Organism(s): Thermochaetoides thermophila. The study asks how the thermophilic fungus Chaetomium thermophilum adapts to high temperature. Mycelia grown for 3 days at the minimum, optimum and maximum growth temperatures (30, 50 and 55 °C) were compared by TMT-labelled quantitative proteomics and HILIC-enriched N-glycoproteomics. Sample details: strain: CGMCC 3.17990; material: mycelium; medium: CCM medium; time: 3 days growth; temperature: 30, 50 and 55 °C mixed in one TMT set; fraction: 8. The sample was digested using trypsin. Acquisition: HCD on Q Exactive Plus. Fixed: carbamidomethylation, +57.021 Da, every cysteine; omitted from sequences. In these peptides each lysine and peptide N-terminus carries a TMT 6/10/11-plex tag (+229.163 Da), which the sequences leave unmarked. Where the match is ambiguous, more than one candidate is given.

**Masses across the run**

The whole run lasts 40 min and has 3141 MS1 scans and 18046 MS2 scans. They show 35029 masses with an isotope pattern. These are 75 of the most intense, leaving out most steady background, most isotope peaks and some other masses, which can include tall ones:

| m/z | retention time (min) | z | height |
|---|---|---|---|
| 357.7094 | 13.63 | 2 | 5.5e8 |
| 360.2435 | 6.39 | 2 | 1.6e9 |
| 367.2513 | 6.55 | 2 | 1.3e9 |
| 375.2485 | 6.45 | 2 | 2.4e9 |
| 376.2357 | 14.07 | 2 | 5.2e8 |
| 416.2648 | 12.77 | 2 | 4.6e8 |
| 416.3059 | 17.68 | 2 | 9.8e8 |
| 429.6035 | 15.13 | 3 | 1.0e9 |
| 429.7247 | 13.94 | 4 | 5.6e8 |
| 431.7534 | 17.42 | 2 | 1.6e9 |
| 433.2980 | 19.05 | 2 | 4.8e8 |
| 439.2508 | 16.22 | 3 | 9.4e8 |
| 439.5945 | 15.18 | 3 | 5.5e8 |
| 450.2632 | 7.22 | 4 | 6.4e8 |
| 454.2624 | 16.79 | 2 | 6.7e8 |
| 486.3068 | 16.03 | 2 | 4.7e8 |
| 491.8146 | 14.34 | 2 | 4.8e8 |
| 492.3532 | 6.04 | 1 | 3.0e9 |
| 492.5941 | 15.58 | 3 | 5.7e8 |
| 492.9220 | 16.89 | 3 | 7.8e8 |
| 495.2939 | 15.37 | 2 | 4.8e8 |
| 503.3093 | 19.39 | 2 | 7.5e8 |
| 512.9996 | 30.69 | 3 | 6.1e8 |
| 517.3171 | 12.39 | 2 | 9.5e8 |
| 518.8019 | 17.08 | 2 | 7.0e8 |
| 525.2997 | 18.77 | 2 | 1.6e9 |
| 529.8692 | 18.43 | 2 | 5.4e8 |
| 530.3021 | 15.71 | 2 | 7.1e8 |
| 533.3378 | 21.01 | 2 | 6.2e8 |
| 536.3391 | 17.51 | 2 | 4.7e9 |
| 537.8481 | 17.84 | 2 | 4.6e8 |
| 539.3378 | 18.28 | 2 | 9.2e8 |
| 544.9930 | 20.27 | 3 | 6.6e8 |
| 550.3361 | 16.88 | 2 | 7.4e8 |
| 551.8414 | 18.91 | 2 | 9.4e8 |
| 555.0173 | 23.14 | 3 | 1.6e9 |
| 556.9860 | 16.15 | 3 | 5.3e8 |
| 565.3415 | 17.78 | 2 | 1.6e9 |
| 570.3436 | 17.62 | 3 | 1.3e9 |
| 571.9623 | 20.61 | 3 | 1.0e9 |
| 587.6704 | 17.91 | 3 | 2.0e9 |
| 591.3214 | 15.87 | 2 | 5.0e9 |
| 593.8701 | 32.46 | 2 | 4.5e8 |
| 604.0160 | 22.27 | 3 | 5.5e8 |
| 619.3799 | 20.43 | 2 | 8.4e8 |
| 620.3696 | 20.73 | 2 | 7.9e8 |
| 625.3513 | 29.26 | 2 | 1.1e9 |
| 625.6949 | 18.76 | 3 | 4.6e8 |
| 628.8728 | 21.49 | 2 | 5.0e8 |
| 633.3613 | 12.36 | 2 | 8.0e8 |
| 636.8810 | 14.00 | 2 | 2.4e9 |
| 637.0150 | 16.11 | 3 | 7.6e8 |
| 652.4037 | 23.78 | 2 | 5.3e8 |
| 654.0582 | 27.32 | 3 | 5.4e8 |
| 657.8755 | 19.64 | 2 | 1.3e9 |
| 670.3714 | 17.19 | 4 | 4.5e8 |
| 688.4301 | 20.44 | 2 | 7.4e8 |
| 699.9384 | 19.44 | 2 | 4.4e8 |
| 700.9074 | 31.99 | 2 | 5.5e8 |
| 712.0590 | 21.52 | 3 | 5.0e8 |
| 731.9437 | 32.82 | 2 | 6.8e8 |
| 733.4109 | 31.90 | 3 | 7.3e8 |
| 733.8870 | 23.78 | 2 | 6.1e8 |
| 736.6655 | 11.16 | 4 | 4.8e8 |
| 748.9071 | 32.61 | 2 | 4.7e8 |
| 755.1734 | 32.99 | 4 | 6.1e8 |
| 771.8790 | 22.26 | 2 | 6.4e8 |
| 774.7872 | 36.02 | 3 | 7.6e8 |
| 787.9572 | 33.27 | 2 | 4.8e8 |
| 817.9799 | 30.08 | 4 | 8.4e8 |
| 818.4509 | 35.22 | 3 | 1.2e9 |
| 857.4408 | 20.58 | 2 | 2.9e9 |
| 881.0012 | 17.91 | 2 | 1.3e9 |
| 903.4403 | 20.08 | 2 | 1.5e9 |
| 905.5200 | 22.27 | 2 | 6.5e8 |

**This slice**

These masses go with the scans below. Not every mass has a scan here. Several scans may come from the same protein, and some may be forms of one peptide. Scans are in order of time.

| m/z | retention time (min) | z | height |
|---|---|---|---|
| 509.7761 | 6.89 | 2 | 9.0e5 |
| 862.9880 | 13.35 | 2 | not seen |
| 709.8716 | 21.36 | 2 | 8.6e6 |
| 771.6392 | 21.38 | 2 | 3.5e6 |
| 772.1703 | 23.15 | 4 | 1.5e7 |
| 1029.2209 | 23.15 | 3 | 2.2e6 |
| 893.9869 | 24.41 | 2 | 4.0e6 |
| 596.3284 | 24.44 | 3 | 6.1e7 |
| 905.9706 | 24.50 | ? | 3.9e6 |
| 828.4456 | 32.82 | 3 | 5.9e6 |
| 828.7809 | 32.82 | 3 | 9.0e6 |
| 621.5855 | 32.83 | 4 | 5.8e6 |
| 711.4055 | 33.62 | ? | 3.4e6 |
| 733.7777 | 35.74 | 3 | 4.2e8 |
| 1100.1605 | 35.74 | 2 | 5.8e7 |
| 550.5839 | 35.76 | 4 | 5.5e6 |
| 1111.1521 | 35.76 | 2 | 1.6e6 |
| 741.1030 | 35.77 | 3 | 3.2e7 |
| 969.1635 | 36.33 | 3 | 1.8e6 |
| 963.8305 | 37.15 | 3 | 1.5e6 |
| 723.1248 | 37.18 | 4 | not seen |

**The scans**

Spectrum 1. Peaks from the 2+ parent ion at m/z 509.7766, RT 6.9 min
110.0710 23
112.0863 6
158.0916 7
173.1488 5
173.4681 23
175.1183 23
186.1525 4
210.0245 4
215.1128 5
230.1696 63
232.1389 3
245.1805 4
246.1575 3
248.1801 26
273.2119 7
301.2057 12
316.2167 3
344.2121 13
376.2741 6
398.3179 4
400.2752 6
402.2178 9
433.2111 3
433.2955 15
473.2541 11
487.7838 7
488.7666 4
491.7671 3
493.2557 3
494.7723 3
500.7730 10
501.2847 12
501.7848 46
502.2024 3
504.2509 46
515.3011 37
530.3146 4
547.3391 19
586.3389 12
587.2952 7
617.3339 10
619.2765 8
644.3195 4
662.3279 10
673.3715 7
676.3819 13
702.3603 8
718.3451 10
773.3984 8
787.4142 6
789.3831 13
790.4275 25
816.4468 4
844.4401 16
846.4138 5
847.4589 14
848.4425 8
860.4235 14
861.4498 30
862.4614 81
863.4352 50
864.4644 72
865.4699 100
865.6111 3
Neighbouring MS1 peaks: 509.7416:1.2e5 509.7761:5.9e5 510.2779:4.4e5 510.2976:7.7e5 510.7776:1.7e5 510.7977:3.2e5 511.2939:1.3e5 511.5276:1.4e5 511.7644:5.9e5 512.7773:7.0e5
Best hit: AVDASNGR
Certainty: probable
What each peak is: tag ion 230.1696, y5 504.2509, b3 515.3011, y1 175.1183, b7 844.4401, b4 586.3389, b1 301.2057, parent-H2O++ 500.7730, y7 718.3451, y6 619.2765, a1 273.2119, b5 673.3715, y1-NH3 158.0916, b6 787.4142, b2 400.2752, immonium R-NH3 112.0863, y2-NH3 215.1128, y2 232.1389, y4 433.2111

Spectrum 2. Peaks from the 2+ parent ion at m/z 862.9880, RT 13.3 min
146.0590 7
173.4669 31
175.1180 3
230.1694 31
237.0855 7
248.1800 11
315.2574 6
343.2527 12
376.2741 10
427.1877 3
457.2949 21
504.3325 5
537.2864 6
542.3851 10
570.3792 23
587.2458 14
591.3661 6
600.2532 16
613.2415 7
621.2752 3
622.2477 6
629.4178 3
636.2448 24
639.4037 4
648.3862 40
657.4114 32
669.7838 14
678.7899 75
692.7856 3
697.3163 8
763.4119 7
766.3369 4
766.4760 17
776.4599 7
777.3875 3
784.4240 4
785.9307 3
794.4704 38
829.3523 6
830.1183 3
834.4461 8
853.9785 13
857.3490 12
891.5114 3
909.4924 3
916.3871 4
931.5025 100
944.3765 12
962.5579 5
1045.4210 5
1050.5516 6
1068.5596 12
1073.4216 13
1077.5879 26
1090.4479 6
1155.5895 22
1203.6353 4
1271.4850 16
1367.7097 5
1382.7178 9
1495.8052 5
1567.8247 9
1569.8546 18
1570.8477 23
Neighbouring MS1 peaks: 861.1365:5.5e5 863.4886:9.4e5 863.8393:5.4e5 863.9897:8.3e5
Best hit: LNISHPAN[+0.9840]GSQK
Certainty: confident
From: 40S ribosomal protein S6 (CTHT_0005340, G0RY43, Chaetomium thermophilum)
What each peak is: y7 931.5025, y4 648.3862, b5 794.4704, b4 657.4114, tag ion 230.1694, b8 1077.5879, b3 570.3792, y9 1155.5895, b2 457.2949, a5 766.4760, parent-H2O++ 853.9785, y8 1068.5596, b1 343.2527, y1 376.2741, a3 542.3851, y11 1382.7178, y6 834.4461, y5 763.4119, b5-H2O 776.4599, y3 591.3661, a1 315.2574, y8-H2O 1050.5516, b7 962.5579, y2 504.3325, b4-H2O 639.4037, b10-H2O 1203.6353, a4 629.4178

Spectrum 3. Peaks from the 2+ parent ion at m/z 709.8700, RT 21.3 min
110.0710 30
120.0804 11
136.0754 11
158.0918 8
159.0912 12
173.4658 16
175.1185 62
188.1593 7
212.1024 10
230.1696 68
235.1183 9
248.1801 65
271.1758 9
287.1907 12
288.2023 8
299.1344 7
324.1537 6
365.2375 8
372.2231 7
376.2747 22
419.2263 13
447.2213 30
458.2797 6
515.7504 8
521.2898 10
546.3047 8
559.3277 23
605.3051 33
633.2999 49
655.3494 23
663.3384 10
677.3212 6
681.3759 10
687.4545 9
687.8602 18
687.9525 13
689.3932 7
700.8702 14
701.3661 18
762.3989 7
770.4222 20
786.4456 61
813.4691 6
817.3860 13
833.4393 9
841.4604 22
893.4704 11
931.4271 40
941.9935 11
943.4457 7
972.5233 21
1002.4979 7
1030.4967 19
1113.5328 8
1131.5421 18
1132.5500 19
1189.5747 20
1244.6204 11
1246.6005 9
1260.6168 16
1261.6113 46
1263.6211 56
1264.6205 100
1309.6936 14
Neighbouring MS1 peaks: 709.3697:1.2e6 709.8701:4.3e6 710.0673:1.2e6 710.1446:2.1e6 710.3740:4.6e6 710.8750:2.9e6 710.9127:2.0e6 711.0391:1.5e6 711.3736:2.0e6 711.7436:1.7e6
Best hit: GCWPSNVTLR
Certainty: confident
From: Amine oxidase (CTHT_0016800, G0S2D0, Chaetomium thermophilum)
What each peak is: tag ion 230.1696, y1 175.1185, y7 786.4456, b3 633.2999, b6 931.4271, a3 605.3051, b2 447.2213, y8 972.5233, y9 1132.5500, b7 1030.4967, b8 1131.5421, parent-NH3++ 701.3661, parent-H2O++ 700.8702, b5 817.3860, a2 419.2263, b1 287.1907, immonium W 159.0912, b9 1244.6204, y2-NH3 271.1758, y1-NH3 158.0918, b8-H2O 1113.5328, y2 288.2023, a7 1002.4979, y3-NH3 372.2231, PSN internal 299.1344, y6 689.3932

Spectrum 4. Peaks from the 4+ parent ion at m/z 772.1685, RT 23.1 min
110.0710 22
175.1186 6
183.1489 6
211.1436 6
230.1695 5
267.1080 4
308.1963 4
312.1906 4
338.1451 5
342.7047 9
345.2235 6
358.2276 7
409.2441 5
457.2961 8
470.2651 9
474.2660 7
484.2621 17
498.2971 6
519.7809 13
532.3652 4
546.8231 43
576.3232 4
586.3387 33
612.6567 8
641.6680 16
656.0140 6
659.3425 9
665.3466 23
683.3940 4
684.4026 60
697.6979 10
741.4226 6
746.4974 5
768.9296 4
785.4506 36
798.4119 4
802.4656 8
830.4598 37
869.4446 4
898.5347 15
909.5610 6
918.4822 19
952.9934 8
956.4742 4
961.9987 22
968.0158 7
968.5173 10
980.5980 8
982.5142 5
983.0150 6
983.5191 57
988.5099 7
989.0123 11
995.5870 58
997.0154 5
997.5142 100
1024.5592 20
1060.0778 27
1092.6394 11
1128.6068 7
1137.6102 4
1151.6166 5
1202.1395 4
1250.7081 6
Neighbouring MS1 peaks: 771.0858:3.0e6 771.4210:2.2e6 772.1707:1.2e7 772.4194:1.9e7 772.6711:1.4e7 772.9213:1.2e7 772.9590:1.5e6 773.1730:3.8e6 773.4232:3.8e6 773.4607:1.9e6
Best hit: QVEPFHALQTRPSDSAPPITPLEVAR
Certainty: confident
From: Uncharacterized protein (CTHT_0071030, G0SFJ2, Chaetomium thermophilum)
What each peak is: b16++ 997.5142, y6 684.4026, y9 995.5870, y10++ 546.8231, b5 830.4598, y7 785.4506, b3 586.3387, y20++ 1060.0778, b16+++ 665.3466, immonium H 110.0710, b15++ 961.9987, y19++ 1024.5592, b14++ 918.4822, b6++ 484.2621, b15+++ 641.6680, y8 898.5347, b7++ 519.7809, y10 1092.6394, b16-NH3++ 989.0123, b17+++ 697.6979, y18++ 13C 968.5173, y6++ 342.7047, a5 802.4656, b14+++ 612.6567, b15-H2O++ 952.9934, b2 457.2961, b16-H2O++ 988.5099, b1 358.2276, y18++ 968.0158, y21++ 1128.6068, y4 474.2660, y9++ 498.2971, y12 1250.7081, PI-CO internal 183.1489, y1 175.1186, y3 345.2235, PI internal 211.1436, PPIT internal 409.2441, tag ion 230.1695, PPI internal 308.1963, b11++ 768.9296, b8++ 576.3232, y22++ 1202.1395, PIT internal 312.1906, b4 683.3940

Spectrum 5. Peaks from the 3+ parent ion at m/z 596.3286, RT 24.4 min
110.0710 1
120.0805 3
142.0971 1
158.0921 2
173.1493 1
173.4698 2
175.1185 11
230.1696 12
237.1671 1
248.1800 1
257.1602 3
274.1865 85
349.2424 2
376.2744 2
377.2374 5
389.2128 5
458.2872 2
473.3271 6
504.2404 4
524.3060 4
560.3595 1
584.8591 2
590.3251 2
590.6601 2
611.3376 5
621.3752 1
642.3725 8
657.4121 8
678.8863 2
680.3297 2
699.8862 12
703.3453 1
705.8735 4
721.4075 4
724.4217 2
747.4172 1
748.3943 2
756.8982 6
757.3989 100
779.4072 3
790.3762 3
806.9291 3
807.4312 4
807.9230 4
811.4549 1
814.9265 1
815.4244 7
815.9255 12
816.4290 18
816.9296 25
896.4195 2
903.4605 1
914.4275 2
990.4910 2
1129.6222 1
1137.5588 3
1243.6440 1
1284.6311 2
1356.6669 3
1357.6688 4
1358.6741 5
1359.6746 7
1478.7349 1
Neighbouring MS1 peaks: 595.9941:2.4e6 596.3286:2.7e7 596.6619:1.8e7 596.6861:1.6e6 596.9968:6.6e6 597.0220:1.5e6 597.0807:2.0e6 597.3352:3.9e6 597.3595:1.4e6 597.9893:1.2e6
Best hit: FFSLSKDDDVR
Certainty: confident
From: 40S ribosomal protein S6 (CTHT_0005340, G0RY43, Chaetomium thermophilum)
What each peak is: b9++ 757.3989, y2 274.1865, tag ion 230.1696, b8++ 699.8862, y1 175.1185, b7++ 642.3725, y3 389.2128, b1 377.2374, b3 611.3376, y4 504.2404, y10++ 705.8735, b2 524.3060, b10++ 13C 807.4312, b10++ 806.9291, y2-NH3 257.1602, immonium F 120.0805, b9-H2O++ 748.3943, b4 724.4217, a1 349.2424, y1-NH3 158.0921, parent-H2O+++ 13C 590.6601, b6++ 584.8591, parent-H2O+++ 590.3251, b5 811.4549, KDDD internal 703.3453

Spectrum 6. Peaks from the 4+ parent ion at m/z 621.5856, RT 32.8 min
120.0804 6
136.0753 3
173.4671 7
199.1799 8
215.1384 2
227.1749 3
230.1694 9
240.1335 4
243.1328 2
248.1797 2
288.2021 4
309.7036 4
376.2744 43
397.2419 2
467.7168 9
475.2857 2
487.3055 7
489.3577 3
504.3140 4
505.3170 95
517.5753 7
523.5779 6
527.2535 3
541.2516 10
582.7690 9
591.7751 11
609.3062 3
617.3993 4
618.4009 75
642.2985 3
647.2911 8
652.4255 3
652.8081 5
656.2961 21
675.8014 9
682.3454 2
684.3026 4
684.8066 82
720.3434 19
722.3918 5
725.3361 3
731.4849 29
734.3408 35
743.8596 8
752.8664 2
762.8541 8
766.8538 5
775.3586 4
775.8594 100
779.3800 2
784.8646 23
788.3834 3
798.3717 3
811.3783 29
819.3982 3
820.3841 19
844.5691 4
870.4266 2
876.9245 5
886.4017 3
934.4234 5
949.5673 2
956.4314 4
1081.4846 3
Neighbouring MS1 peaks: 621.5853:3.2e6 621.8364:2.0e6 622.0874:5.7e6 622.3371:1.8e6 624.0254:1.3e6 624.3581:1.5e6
Best hit: FM[+15.9949]ASHDFTEGVTALLIEK
Certainty: confident
From: 3-hydroxyisobutyryl-CoA hydrolase (CTHT_0061360, G0SFA5, Chaetomium thermophilum)
What each peak is: b12-H2O++ 775.8594, y2 505.3170, b10++ 684.8066, y3 618.4009, y1 376.2744, b11++ 734.3408, y4 731.4849, b13-H2O++ 811.3783, b12++ 784.8646, b9++ 656.2961, b13++ 820.3841, b8++ 591.7751, b7++ 541.2516, b10-H2O++ 675.8014, tag ion 230.1694, b8-H2O++ 582.7690, b6++ 467.7168, b9-H2O++ 647.2911, LL-CO internal 199.1799, y2-H2O 487.3055, immonium F 120.0804, b14++ 876.9245, b6 934.4234, y5 844.5691, y3++ 309.7036, b11-H2O++ 725.3361, LL internal 227.1749, b5 819.3982, b6-CH4SO 870.4266, IE-CO internal 215.1384, b4 682.3454, IE internal 243.1328

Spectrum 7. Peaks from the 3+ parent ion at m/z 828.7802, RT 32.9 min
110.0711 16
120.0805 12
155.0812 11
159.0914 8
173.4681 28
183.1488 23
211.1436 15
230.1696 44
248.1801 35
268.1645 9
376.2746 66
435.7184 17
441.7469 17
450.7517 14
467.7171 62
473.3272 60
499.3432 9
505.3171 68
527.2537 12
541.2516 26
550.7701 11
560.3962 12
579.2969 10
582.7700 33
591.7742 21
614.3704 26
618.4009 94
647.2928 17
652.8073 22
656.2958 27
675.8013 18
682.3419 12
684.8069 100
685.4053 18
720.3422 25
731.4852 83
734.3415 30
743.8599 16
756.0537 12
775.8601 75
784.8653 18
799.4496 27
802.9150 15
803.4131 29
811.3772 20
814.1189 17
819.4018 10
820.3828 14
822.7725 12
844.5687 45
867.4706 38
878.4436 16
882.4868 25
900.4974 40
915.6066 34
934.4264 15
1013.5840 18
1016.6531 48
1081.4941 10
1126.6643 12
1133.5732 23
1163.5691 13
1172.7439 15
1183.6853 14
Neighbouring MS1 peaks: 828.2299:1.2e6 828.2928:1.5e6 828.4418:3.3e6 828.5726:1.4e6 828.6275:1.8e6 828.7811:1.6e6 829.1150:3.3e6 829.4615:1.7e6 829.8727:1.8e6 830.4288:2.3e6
Best hit: FM[+15.9949]ASHDFTEGVTALLIEK with an M+1 precursor
Certainty: confident
From: 3-hydroxyisobutyryl-CoA hydrolase (CTHT_0061360, G0SFA5, Chaetomium thermophilum)
What each peak is: b10++ 684.8069, y3 618.4009, y4 731.4852, b12-H2O++ 775.8601, y2 505.3171, y1 376.2746, b6++ 467.7171, y7 1016.6531, y5 844.5687, tag ion 230.1696, y6 915.6066, b8-H2O++ 582.7700, b11++ 734.3415, b9++ 656.2958, b7++ 541.2516, b8++ 591.7742, b13-H2O++ 811.3772, b12++ 784.8653, b10-H2O++ 675.8013, b9-H2O++ 647.2928, immonium H 110.0711, b6 934.4264, y9 1172.7439, b13++ 820.3828, b4 682.3419, parent-NH3+++ 822.7725, immonium F 120.0805, b7 1081.4941, b5 819.4018

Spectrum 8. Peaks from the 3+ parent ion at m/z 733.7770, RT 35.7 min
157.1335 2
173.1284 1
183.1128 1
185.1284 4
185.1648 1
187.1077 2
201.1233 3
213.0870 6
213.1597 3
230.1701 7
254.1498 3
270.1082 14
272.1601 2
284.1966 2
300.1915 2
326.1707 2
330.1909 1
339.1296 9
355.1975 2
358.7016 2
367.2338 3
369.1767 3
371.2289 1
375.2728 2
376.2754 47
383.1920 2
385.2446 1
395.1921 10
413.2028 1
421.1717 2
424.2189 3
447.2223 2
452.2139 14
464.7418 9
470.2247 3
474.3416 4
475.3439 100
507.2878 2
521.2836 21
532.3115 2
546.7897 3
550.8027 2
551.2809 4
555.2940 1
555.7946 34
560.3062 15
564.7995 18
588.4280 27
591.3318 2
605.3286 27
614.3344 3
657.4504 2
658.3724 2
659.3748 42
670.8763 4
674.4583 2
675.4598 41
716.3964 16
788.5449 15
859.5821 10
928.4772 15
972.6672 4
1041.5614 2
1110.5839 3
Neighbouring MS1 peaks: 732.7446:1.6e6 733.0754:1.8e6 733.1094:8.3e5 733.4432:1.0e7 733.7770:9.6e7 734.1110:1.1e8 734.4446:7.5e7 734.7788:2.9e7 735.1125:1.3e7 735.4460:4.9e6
Best hit: GCIVGPDLSVLALSIVK
Certainty: confident
From: 40S ribosomal protein S6 (CTHT_0005340, G0RY43, Chaetomium thermophilum)
What each peak is: y2 475.3439, y1 376.2754, b4 659.3748, y4 675.4598, y3 588.4280, b5 716.3964, b3 560.3062, y5 788.5449, b7 928.4772, GPD internal 270.1082, y6 859.5821, tag ion 230.1701, PD internal 213.0870, LA internal 185.1284, y7 972.6672, IVGP internal 367.2338, LS internal 201.1233, VGP internal 254.1498, IV internal 213.1597, b9-H2O 1110.5839, VGPD internal 369.1767, GPDL internal 383.1920, LA-CO internal 157.1335, b8 1041.5614, LSV internal 300.1915, b2 447.2223, PDL internal 326.1707, y4-H2O 657.4504, a3 532.3115, ALS internal 272.1601, VLA internal 284.1966, SV internal 187.1077, LS-H2O internal 183.1128, LS-CO internal 173.1284, IV-CO internal 185.1648, LALS internal 385.2446, PDLS internal 413.2028, SVLA internal 371.2289

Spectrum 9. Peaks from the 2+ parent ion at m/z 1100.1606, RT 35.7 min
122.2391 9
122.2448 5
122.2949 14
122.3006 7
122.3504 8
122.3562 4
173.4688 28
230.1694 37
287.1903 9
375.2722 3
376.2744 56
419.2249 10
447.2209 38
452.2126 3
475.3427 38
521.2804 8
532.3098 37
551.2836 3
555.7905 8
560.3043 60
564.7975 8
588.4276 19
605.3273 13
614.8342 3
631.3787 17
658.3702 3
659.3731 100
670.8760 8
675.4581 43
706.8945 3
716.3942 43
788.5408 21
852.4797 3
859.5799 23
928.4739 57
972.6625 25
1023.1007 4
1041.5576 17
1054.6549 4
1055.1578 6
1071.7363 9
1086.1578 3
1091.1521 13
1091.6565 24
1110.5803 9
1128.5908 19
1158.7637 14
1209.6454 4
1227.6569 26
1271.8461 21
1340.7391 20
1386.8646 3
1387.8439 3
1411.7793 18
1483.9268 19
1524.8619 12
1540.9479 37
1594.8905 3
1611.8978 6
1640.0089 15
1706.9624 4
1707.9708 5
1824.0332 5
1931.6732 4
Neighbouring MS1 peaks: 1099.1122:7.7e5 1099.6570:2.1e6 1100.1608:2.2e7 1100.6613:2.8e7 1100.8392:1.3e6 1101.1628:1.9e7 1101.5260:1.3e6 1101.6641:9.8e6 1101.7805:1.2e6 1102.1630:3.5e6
Same neutral mass as scan 8, at another charge and at about the same time. The peaks in common include that scan's b8, y1, y2, y3, y4, y5, y6 and y7.
Best hit: GCIVGPDLSVLALSIVK
Certainty: confident
From: 40S ribosomal protein S6 (CTHT_0005340, G0RY43, Chaetomium thermophilum)
What each peak is: b4 659.3731, b3 560.3043, b7 928.4739, y1 376.2744, y4 675.4581, b5 716.3942, y2 475.3427, b2 447.2209, y13 1540.9479, tag ion 230.1694, a3 532.3098, b10 1227.6569, y7 972.6625, parent-NH3++ 1091.6565, y6 859.5799, y10 1271.8461, y5 788.5408, b11 1340.7391, y12 1483.9268, b9 1128.5908, y3 588.4276, b12 1411.7793, a4 631.3787, b8 1041.5576, y14 1640.0089, y9 1158.7637, parent-H2O++ 1091.1521, b13 1524.8619, a2 419.2249, b9-H2O 1110.5803, y8 1071.7363, b1 287.1903, b14 1611.8978, b15-H2O 13C 1707.9708, b16 1824.0332, b15-H2O 1706.9624, b10-H2O 1209.6454, y11 1386.8646

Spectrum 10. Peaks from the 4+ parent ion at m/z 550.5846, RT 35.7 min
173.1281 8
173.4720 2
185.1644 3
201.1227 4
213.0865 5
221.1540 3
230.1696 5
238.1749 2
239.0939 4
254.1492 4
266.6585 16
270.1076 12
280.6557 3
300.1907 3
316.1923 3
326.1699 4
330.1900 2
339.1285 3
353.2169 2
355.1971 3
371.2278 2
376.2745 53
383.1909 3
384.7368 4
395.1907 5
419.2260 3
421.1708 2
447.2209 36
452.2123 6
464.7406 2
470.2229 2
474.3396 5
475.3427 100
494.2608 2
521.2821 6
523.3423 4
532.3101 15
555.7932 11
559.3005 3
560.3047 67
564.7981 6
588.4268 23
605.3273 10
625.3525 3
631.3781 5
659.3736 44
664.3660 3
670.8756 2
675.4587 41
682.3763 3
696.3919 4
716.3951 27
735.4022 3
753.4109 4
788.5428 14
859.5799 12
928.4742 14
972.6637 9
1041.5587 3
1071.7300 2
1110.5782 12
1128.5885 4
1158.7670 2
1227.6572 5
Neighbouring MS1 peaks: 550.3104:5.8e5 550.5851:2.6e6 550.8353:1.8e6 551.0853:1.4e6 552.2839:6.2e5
Same neutral mass as scan 8, in a different charge state and at about the same time. Shared peaks include scan 8's b8, y1, y2, y3, y4, y5, y6 and y7.
Best hit: GCIVGPDLSVLALSIVK
Certainty: confident
From: 40S ribosomal protein S6 (CTHT_0005340, G0RY43, Chaetomium thermophilum)
What each peak is: y2 475.3427, b3 560.3047, y1 376.2745, b4 659.3736, y4 675.4587, b2 447.2209, b5 716.3951, y3 588.4268, a3 532.3101, b7 928.4742, y5 788.5428, b9-H2O 1110.5782, GPD internal 270.1076, y6 859.5799, y7 972.6637, LS-CO internal 173.1281, PD internal 213.0865, tag ion 230.1696, a4 631.3781, b10 1227.6572, LS internal 201.1227, b9 1128.5885, VGP internal 254.1492, PDL internal 326.1699, LSV internal 300.1907, a2 419.2260, b8 1041.5587, PDLSVL internal 625.3525, GPDL internal 383.1909, y8 1071.7300, SVLA internal 371.2278, y2++ 238.1749, y9 1158.7670

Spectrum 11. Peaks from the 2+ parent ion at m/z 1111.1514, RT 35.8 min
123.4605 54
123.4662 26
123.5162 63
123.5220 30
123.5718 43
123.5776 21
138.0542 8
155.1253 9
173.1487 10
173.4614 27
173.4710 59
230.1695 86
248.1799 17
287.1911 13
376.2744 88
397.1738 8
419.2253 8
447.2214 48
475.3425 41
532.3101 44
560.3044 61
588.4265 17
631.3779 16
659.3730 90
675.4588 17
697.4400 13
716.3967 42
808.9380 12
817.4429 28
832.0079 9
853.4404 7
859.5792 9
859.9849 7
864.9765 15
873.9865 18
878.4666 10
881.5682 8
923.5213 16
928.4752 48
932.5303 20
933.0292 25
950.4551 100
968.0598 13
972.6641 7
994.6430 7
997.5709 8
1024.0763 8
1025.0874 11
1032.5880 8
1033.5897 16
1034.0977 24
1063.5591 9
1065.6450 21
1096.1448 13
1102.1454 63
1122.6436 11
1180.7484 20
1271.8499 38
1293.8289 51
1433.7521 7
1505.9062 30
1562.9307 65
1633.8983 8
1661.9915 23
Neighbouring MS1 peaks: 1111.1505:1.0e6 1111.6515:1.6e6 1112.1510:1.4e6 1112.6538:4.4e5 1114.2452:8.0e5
Compared with scan 10, the neutral mass is about 21.98 Da heavier. The peaks in common include scan 10's b4, b5, y1, y2, y3, y4, y6 and y7. Shifted by that mass: scan 10's b7 to 950.4551.
Best hit: GCIVGPDLSVLALSIVK with a sodium ion in place of a proton (+21.982 Da); the site is not settled
Certainty: probable
From: 40S ribosomal protein S6 (CTHT_0005340, G0RY43, Chaetomium thermophilum)
What each peak is: b7 950.4551, b4 659.3730, y1 376.2744, tag ion 230.1695, y13 1562.9307, parent-H2O++ 1102.1454, b3 560.3044, b2 447.2214, a3 532.3101, b5 716.3967, y2 475.3425, y10 1271.8499, y12 1505.9062, y14 1661.9915, y4 675.4588, y3 588.4265, a4 631.3779, b1 287.1911, y16++ 968.0598, y6 859.5792, a2 419.2253, y7 972.6641, b12 1433.7521

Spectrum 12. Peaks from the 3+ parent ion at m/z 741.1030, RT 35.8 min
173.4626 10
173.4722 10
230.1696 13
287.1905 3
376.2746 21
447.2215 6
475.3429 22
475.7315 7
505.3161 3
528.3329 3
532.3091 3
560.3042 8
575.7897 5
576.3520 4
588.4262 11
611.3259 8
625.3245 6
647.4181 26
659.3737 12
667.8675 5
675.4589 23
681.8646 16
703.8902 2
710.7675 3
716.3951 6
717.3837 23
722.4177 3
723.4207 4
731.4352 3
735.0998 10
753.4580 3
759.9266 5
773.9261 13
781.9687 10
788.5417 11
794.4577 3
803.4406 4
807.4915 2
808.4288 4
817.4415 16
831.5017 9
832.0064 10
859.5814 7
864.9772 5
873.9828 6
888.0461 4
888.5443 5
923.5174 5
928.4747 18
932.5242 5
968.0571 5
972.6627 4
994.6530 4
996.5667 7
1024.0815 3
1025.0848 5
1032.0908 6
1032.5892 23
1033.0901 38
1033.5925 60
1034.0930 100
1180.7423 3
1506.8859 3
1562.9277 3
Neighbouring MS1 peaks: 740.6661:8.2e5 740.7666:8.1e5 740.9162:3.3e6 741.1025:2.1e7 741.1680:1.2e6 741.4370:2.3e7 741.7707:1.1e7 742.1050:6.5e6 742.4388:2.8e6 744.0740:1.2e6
The same neutral mass and time as scan 11, whose b5, y2, y3, y4, y6, y7, y13 and y16++ recur. So it is probably the same peptide, although on its own this scan gives no match.
Best hit: none found

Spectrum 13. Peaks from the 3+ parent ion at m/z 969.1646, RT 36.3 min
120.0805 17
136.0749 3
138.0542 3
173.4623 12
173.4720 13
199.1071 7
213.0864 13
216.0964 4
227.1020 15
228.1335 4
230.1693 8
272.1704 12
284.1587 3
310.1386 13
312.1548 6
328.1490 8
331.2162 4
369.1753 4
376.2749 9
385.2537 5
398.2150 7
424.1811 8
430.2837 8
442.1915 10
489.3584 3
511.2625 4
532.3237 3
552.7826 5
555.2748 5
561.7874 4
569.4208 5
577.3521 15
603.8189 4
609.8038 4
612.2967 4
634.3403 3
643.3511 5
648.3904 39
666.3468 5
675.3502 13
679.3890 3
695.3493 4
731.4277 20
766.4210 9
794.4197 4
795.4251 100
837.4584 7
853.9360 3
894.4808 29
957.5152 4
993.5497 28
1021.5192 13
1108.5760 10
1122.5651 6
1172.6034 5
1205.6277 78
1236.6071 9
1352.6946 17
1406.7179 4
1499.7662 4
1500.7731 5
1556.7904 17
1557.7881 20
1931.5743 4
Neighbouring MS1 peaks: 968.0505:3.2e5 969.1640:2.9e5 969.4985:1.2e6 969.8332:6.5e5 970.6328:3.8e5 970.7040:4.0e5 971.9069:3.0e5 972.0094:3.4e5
Best hit: TVFAM[+15.9949]PETNIGFFPDVGASFFLPR
Certainty: confident
From: 3-hydroxyisobutyryl-CoA hydrolase (CTHT_0061360, G0SFA5, Chaetomium thermophilum)
What each peak is: b5 795.4251, y11 1205.6277, b4 648.3904, y8 894.4808, y9 993.5497, y14 13C 1557.7881, b5-CH4SO 731.4277, immonium F 120.0805, y12 1352.6946, y14 1556.7904, PE internal 227.1020, b3 577.3521, PET-H2O internal 310.1386, PD internal 213.0864, b7 1021.5192, y2 272.1704, PETN internal 442.1915, y10 1108.5760, y6 766.4210, b9 1236.6071, b2 430.2837, tag ion 230.1693, PET internal 328.1490, PE-CO internal 199.1071, y7 837.4584, PDV internal 312.1548, b8 1122.5651, y3 385.2537, b9-CH4SO 1172.6034, PETNI internal 555.2748, y13 13C 1500.7731, b11 1406.7179, PETNIG internal 612.2967, b7-CH4SO 957.5152, NI internal 228.1335, PDVG internal 369.1753, b1 331.2162, TN internal 216.0964, y13 1499.7662, y4 532.3237, y5 679.3890

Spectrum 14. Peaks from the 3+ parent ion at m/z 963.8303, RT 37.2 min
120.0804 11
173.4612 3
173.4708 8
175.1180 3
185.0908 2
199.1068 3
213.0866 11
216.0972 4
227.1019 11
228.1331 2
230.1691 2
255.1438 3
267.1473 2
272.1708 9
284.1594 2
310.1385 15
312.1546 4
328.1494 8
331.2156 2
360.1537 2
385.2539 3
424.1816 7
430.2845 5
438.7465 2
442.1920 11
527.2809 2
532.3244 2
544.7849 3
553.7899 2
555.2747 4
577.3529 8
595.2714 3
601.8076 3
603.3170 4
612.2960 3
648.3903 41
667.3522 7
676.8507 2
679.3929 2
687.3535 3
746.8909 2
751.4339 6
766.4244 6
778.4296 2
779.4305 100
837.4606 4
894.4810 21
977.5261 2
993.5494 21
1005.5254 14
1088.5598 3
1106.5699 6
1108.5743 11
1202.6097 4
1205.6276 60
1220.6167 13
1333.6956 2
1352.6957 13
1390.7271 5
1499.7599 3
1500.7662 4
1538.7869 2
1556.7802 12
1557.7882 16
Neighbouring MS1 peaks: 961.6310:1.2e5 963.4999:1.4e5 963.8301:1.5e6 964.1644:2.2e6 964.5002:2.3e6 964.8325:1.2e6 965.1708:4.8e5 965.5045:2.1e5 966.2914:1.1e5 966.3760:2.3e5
Relative to scan 13, this peptide measures about 16.00 Da lighter. Shared peaks include that scan's y7, y8, y9, y10, y11, y12, y13 and y14. Moved by the same mass: that scan's b5 to 779.4305, b7 to 1005.5254, b8 to 1106.5699, b9 to 1220.6167, b11 to 1390.7271.
Best hit: TVFAMPETNIGFFPDVGASFFLPR
Certainty: confident
From: 3-hydroxyisobutyryl-CoA hydrolase (CTHT_0061360, G0SFA5, Chaetomium thermophilum)
What each peak is: b5 779.4305, y11 1205.6276, b4 648.3903, y8 894.4810, y9 993.5494, y14 13C 1557.7882, PET-H2O internal 310.1385, b7 1005.5254, b9 1220.6167, y12 1352.6957, y14 1556.7802, immonium F 120.0804, PE internal 227.1019, y10 1108.5743, PD internal 213.0866, PETN internal 442.1920, y2 272.1708, b3 577.3529, PET internal 328.1494, a5 751.4339, y6 766.4244, b8 1106.5699, b2 430.2845, b11 1390.7271, y13 13C 1500.7662, PETNI internal 555.2747, b9-H2O 1202.6097, y7 837.4606, TN internal 216.0972, PDV internal 312.1546, y11++ 603.3170, y13 1499.7599, y3 385.2539, PETNIG internal 612.2960, y2-NH3 255.1438, b8-H2O 1088.5598, y1 175.1180, PE-CO internal 199.1068, tag ion 230.1691, y4 532.3244, NI internal 228.1331, b10 1333.6956, b1 331.2156, FPD internal 360.1537, PD-CO internal 185.0908, y5 679.3929, a7 977.5261, y14-H2O 1538.7869, y12++ 676.8507

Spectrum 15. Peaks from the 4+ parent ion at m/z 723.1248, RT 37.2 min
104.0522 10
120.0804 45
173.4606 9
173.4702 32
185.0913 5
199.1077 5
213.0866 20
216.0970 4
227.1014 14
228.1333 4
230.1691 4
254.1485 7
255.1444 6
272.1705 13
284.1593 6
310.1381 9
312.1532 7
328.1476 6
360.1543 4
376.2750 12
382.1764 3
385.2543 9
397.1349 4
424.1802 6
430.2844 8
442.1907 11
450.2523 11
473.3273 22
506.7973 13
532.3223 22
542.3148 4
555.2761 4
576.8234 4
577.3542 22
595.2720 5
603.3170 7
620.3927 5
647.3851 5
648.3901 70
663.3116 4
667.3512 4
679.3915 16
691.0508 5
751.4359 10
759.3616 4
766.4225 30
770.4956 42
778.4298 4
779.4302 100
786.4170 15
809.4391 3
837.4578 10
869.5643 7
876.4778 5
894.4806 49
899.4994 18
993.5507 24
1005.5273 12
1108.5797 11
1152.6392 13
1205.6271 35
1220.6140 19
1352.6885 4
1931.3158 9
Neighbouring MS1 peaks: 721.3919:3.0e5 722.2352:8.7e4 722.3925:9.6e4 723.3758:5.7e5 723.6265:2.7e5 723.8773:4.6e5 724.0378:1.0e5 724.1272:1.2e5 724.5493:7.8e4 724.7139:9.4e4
The same neutral mass as scan 14, in a different charge state and at about the same time. Recurring here: that scan's y6, y7, y8, y9, y10, y11, y11++ and y12.
Best hit: TVFAMPETNIGFFPDVGASFFLPR
Certainty: confident
From: 3-hydroxyisobutyryl-CoA hydrolase (CTHT_0061360, G0SFA5, Chaetomium thermophilum)
What each peak is: b5 779.4302, b4 648.3901, y8 894.4806, immonium F 120.0804, y11 1205.6271, y6 766.4225, y9 993.5507, b3 577.3542, y4 532.3223, PD internal 213.0866, b9 1220.6140, y5 679.3915, PE internal 227.1014, y2 272.1705, b7 1005.5273, PETN internal 442.1907, y10 1108.5797, y7 837.4578, immonium M 104.0522, a5 751.4359, y3 385.2543, PET-H2O internal 310.1381, b2 430.2844, PDV internal 312.1532, y11++ 603.3170, y2-NH3 255.1444, PET internal 328.1476, PE-CO internal 199.1077, PD-CO internal 185.0913, a4 620.3927, b6 876.4778, y12 1352.6885, NI internal 228.1333, TN internal 216.0970, tag ion 230.1691, FPD internal 360.1543, PETNI internal 555.2761, SFF internal 382.1764

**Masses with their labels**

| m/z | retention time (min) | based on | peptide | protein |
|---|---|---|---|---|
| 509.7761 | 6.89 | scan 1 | AVDASNGR | - |
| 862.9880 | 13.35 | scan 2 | LNISHPAN[+0.9840]GSQK | 40S ribosomal protein S6 (G0RY43) |
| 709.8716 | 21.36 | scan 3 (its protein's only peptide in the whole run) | GCWPSNVTLR | Amine oxidase (G0S2D0) (rests on one peptide) |
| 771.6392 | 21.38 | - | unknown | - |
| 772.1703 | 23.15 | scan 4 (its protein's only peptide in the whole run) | QVEPFHALQTRPSDSAPPITPLEVAR | Uncharacterized protein (G0SFJ2) (rests on one peptide) |
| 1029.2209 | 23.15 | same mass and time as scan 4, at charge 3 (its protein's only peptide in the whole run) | QVEPFHALQTRPSDSAPPITPLEVAR | Uncharacterized protein (G0SFJ2) (rests on one peptide) |
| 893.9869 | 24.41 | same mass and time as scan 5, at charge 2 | FFSLSKDDDVR | 40S ribosomal protein S6 (G0RY43) |
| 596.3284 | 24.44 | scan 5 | FFSLSKDDDVR | 40S ribosomal protein S6 (G0RY43) |
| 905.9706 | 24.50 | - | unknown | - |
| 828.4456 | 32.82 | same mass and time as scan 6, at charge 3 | FM[+15.9949]ASHDFTEGVTALLIEK | 3-hydroxyisobutyryl-CoA hydrolase (G0SFA5) |
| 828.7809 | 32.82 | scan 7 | FM[+15.9949]ASHDFTEGVTALLIEK with an M+1 precursor | 3-hydroxyisobutyryl-CoA hydrolase (G0SFA5) |
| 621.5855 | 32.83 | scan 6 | FM[+15.9949]ASHDFTEGVTALLIEK | 3-hydroxyisobutyryl-CoA hydrolase (G0SFA5) |
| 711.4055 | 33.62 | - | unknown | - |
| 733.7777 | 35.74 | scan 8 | GCIVGPDLSVLALSIVK | 40S ribosomal protein S6 (G0RY43) |
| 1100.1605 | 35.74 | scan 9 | GCIVGPDLSVLALSIVK | 40S ribosomal protein S6 (G0RY43) |
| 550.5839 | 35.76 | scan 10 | GCIVGPDLSVLALSIVK | 40S ribosomal protein S6 (G0RY43) |
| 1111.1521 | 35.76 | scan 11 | GCIVGPDLSVLALSIVK + a sodium ion in place of a proton (+21.982 Da) (site open) | 40S ribosomal protein S6 (G0RY43) |
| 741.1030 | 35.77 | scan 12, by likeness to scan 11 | GCIVGPDLSVLALSIVK, carrying a sodium ion in place of a proton (+21.982 Da) at an undetermined site | 40S ribosomal protein S6 (G0RY43) |
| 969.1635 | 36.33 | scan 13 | TVFAM[+15.9949]PETNIGFFPDVGASFFLPR | 3-hydroxyisobutyryl-CoA hydrolase (G0SFA5) |
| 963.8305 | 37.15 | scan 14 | TVFAMPETNIGFFPDVGASFFLPR | 3-hydroxyisobutyryl-CoA hydrolase (G0SFA5) |
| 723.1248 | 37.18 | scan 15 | TVFAMPETNIGFFPDVGASFFLPR | 3-hydroxyisobutyryl-CoA hydrolase (G0SFA5) |

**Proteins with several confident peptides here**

- Scans 2, 5, 8, 9, 10 and 11: 3 peptides of 40S ribosomal protein S6 (CTHT_0005340, G0RY43, Chaetomium thermophilum). These scans cover residues 3-14, 99-115 and 144-154 of its 239 residues.
- Scans 6, 7, 13, 14 and 15: 2 peptides of 3-hydroxyisobutyryl-CoA hydrolase (CTHT_0061360, G0SFA5, Chaetomium thermophilum). These scans cover residues 205-228 and 387-404 of its 515 residues.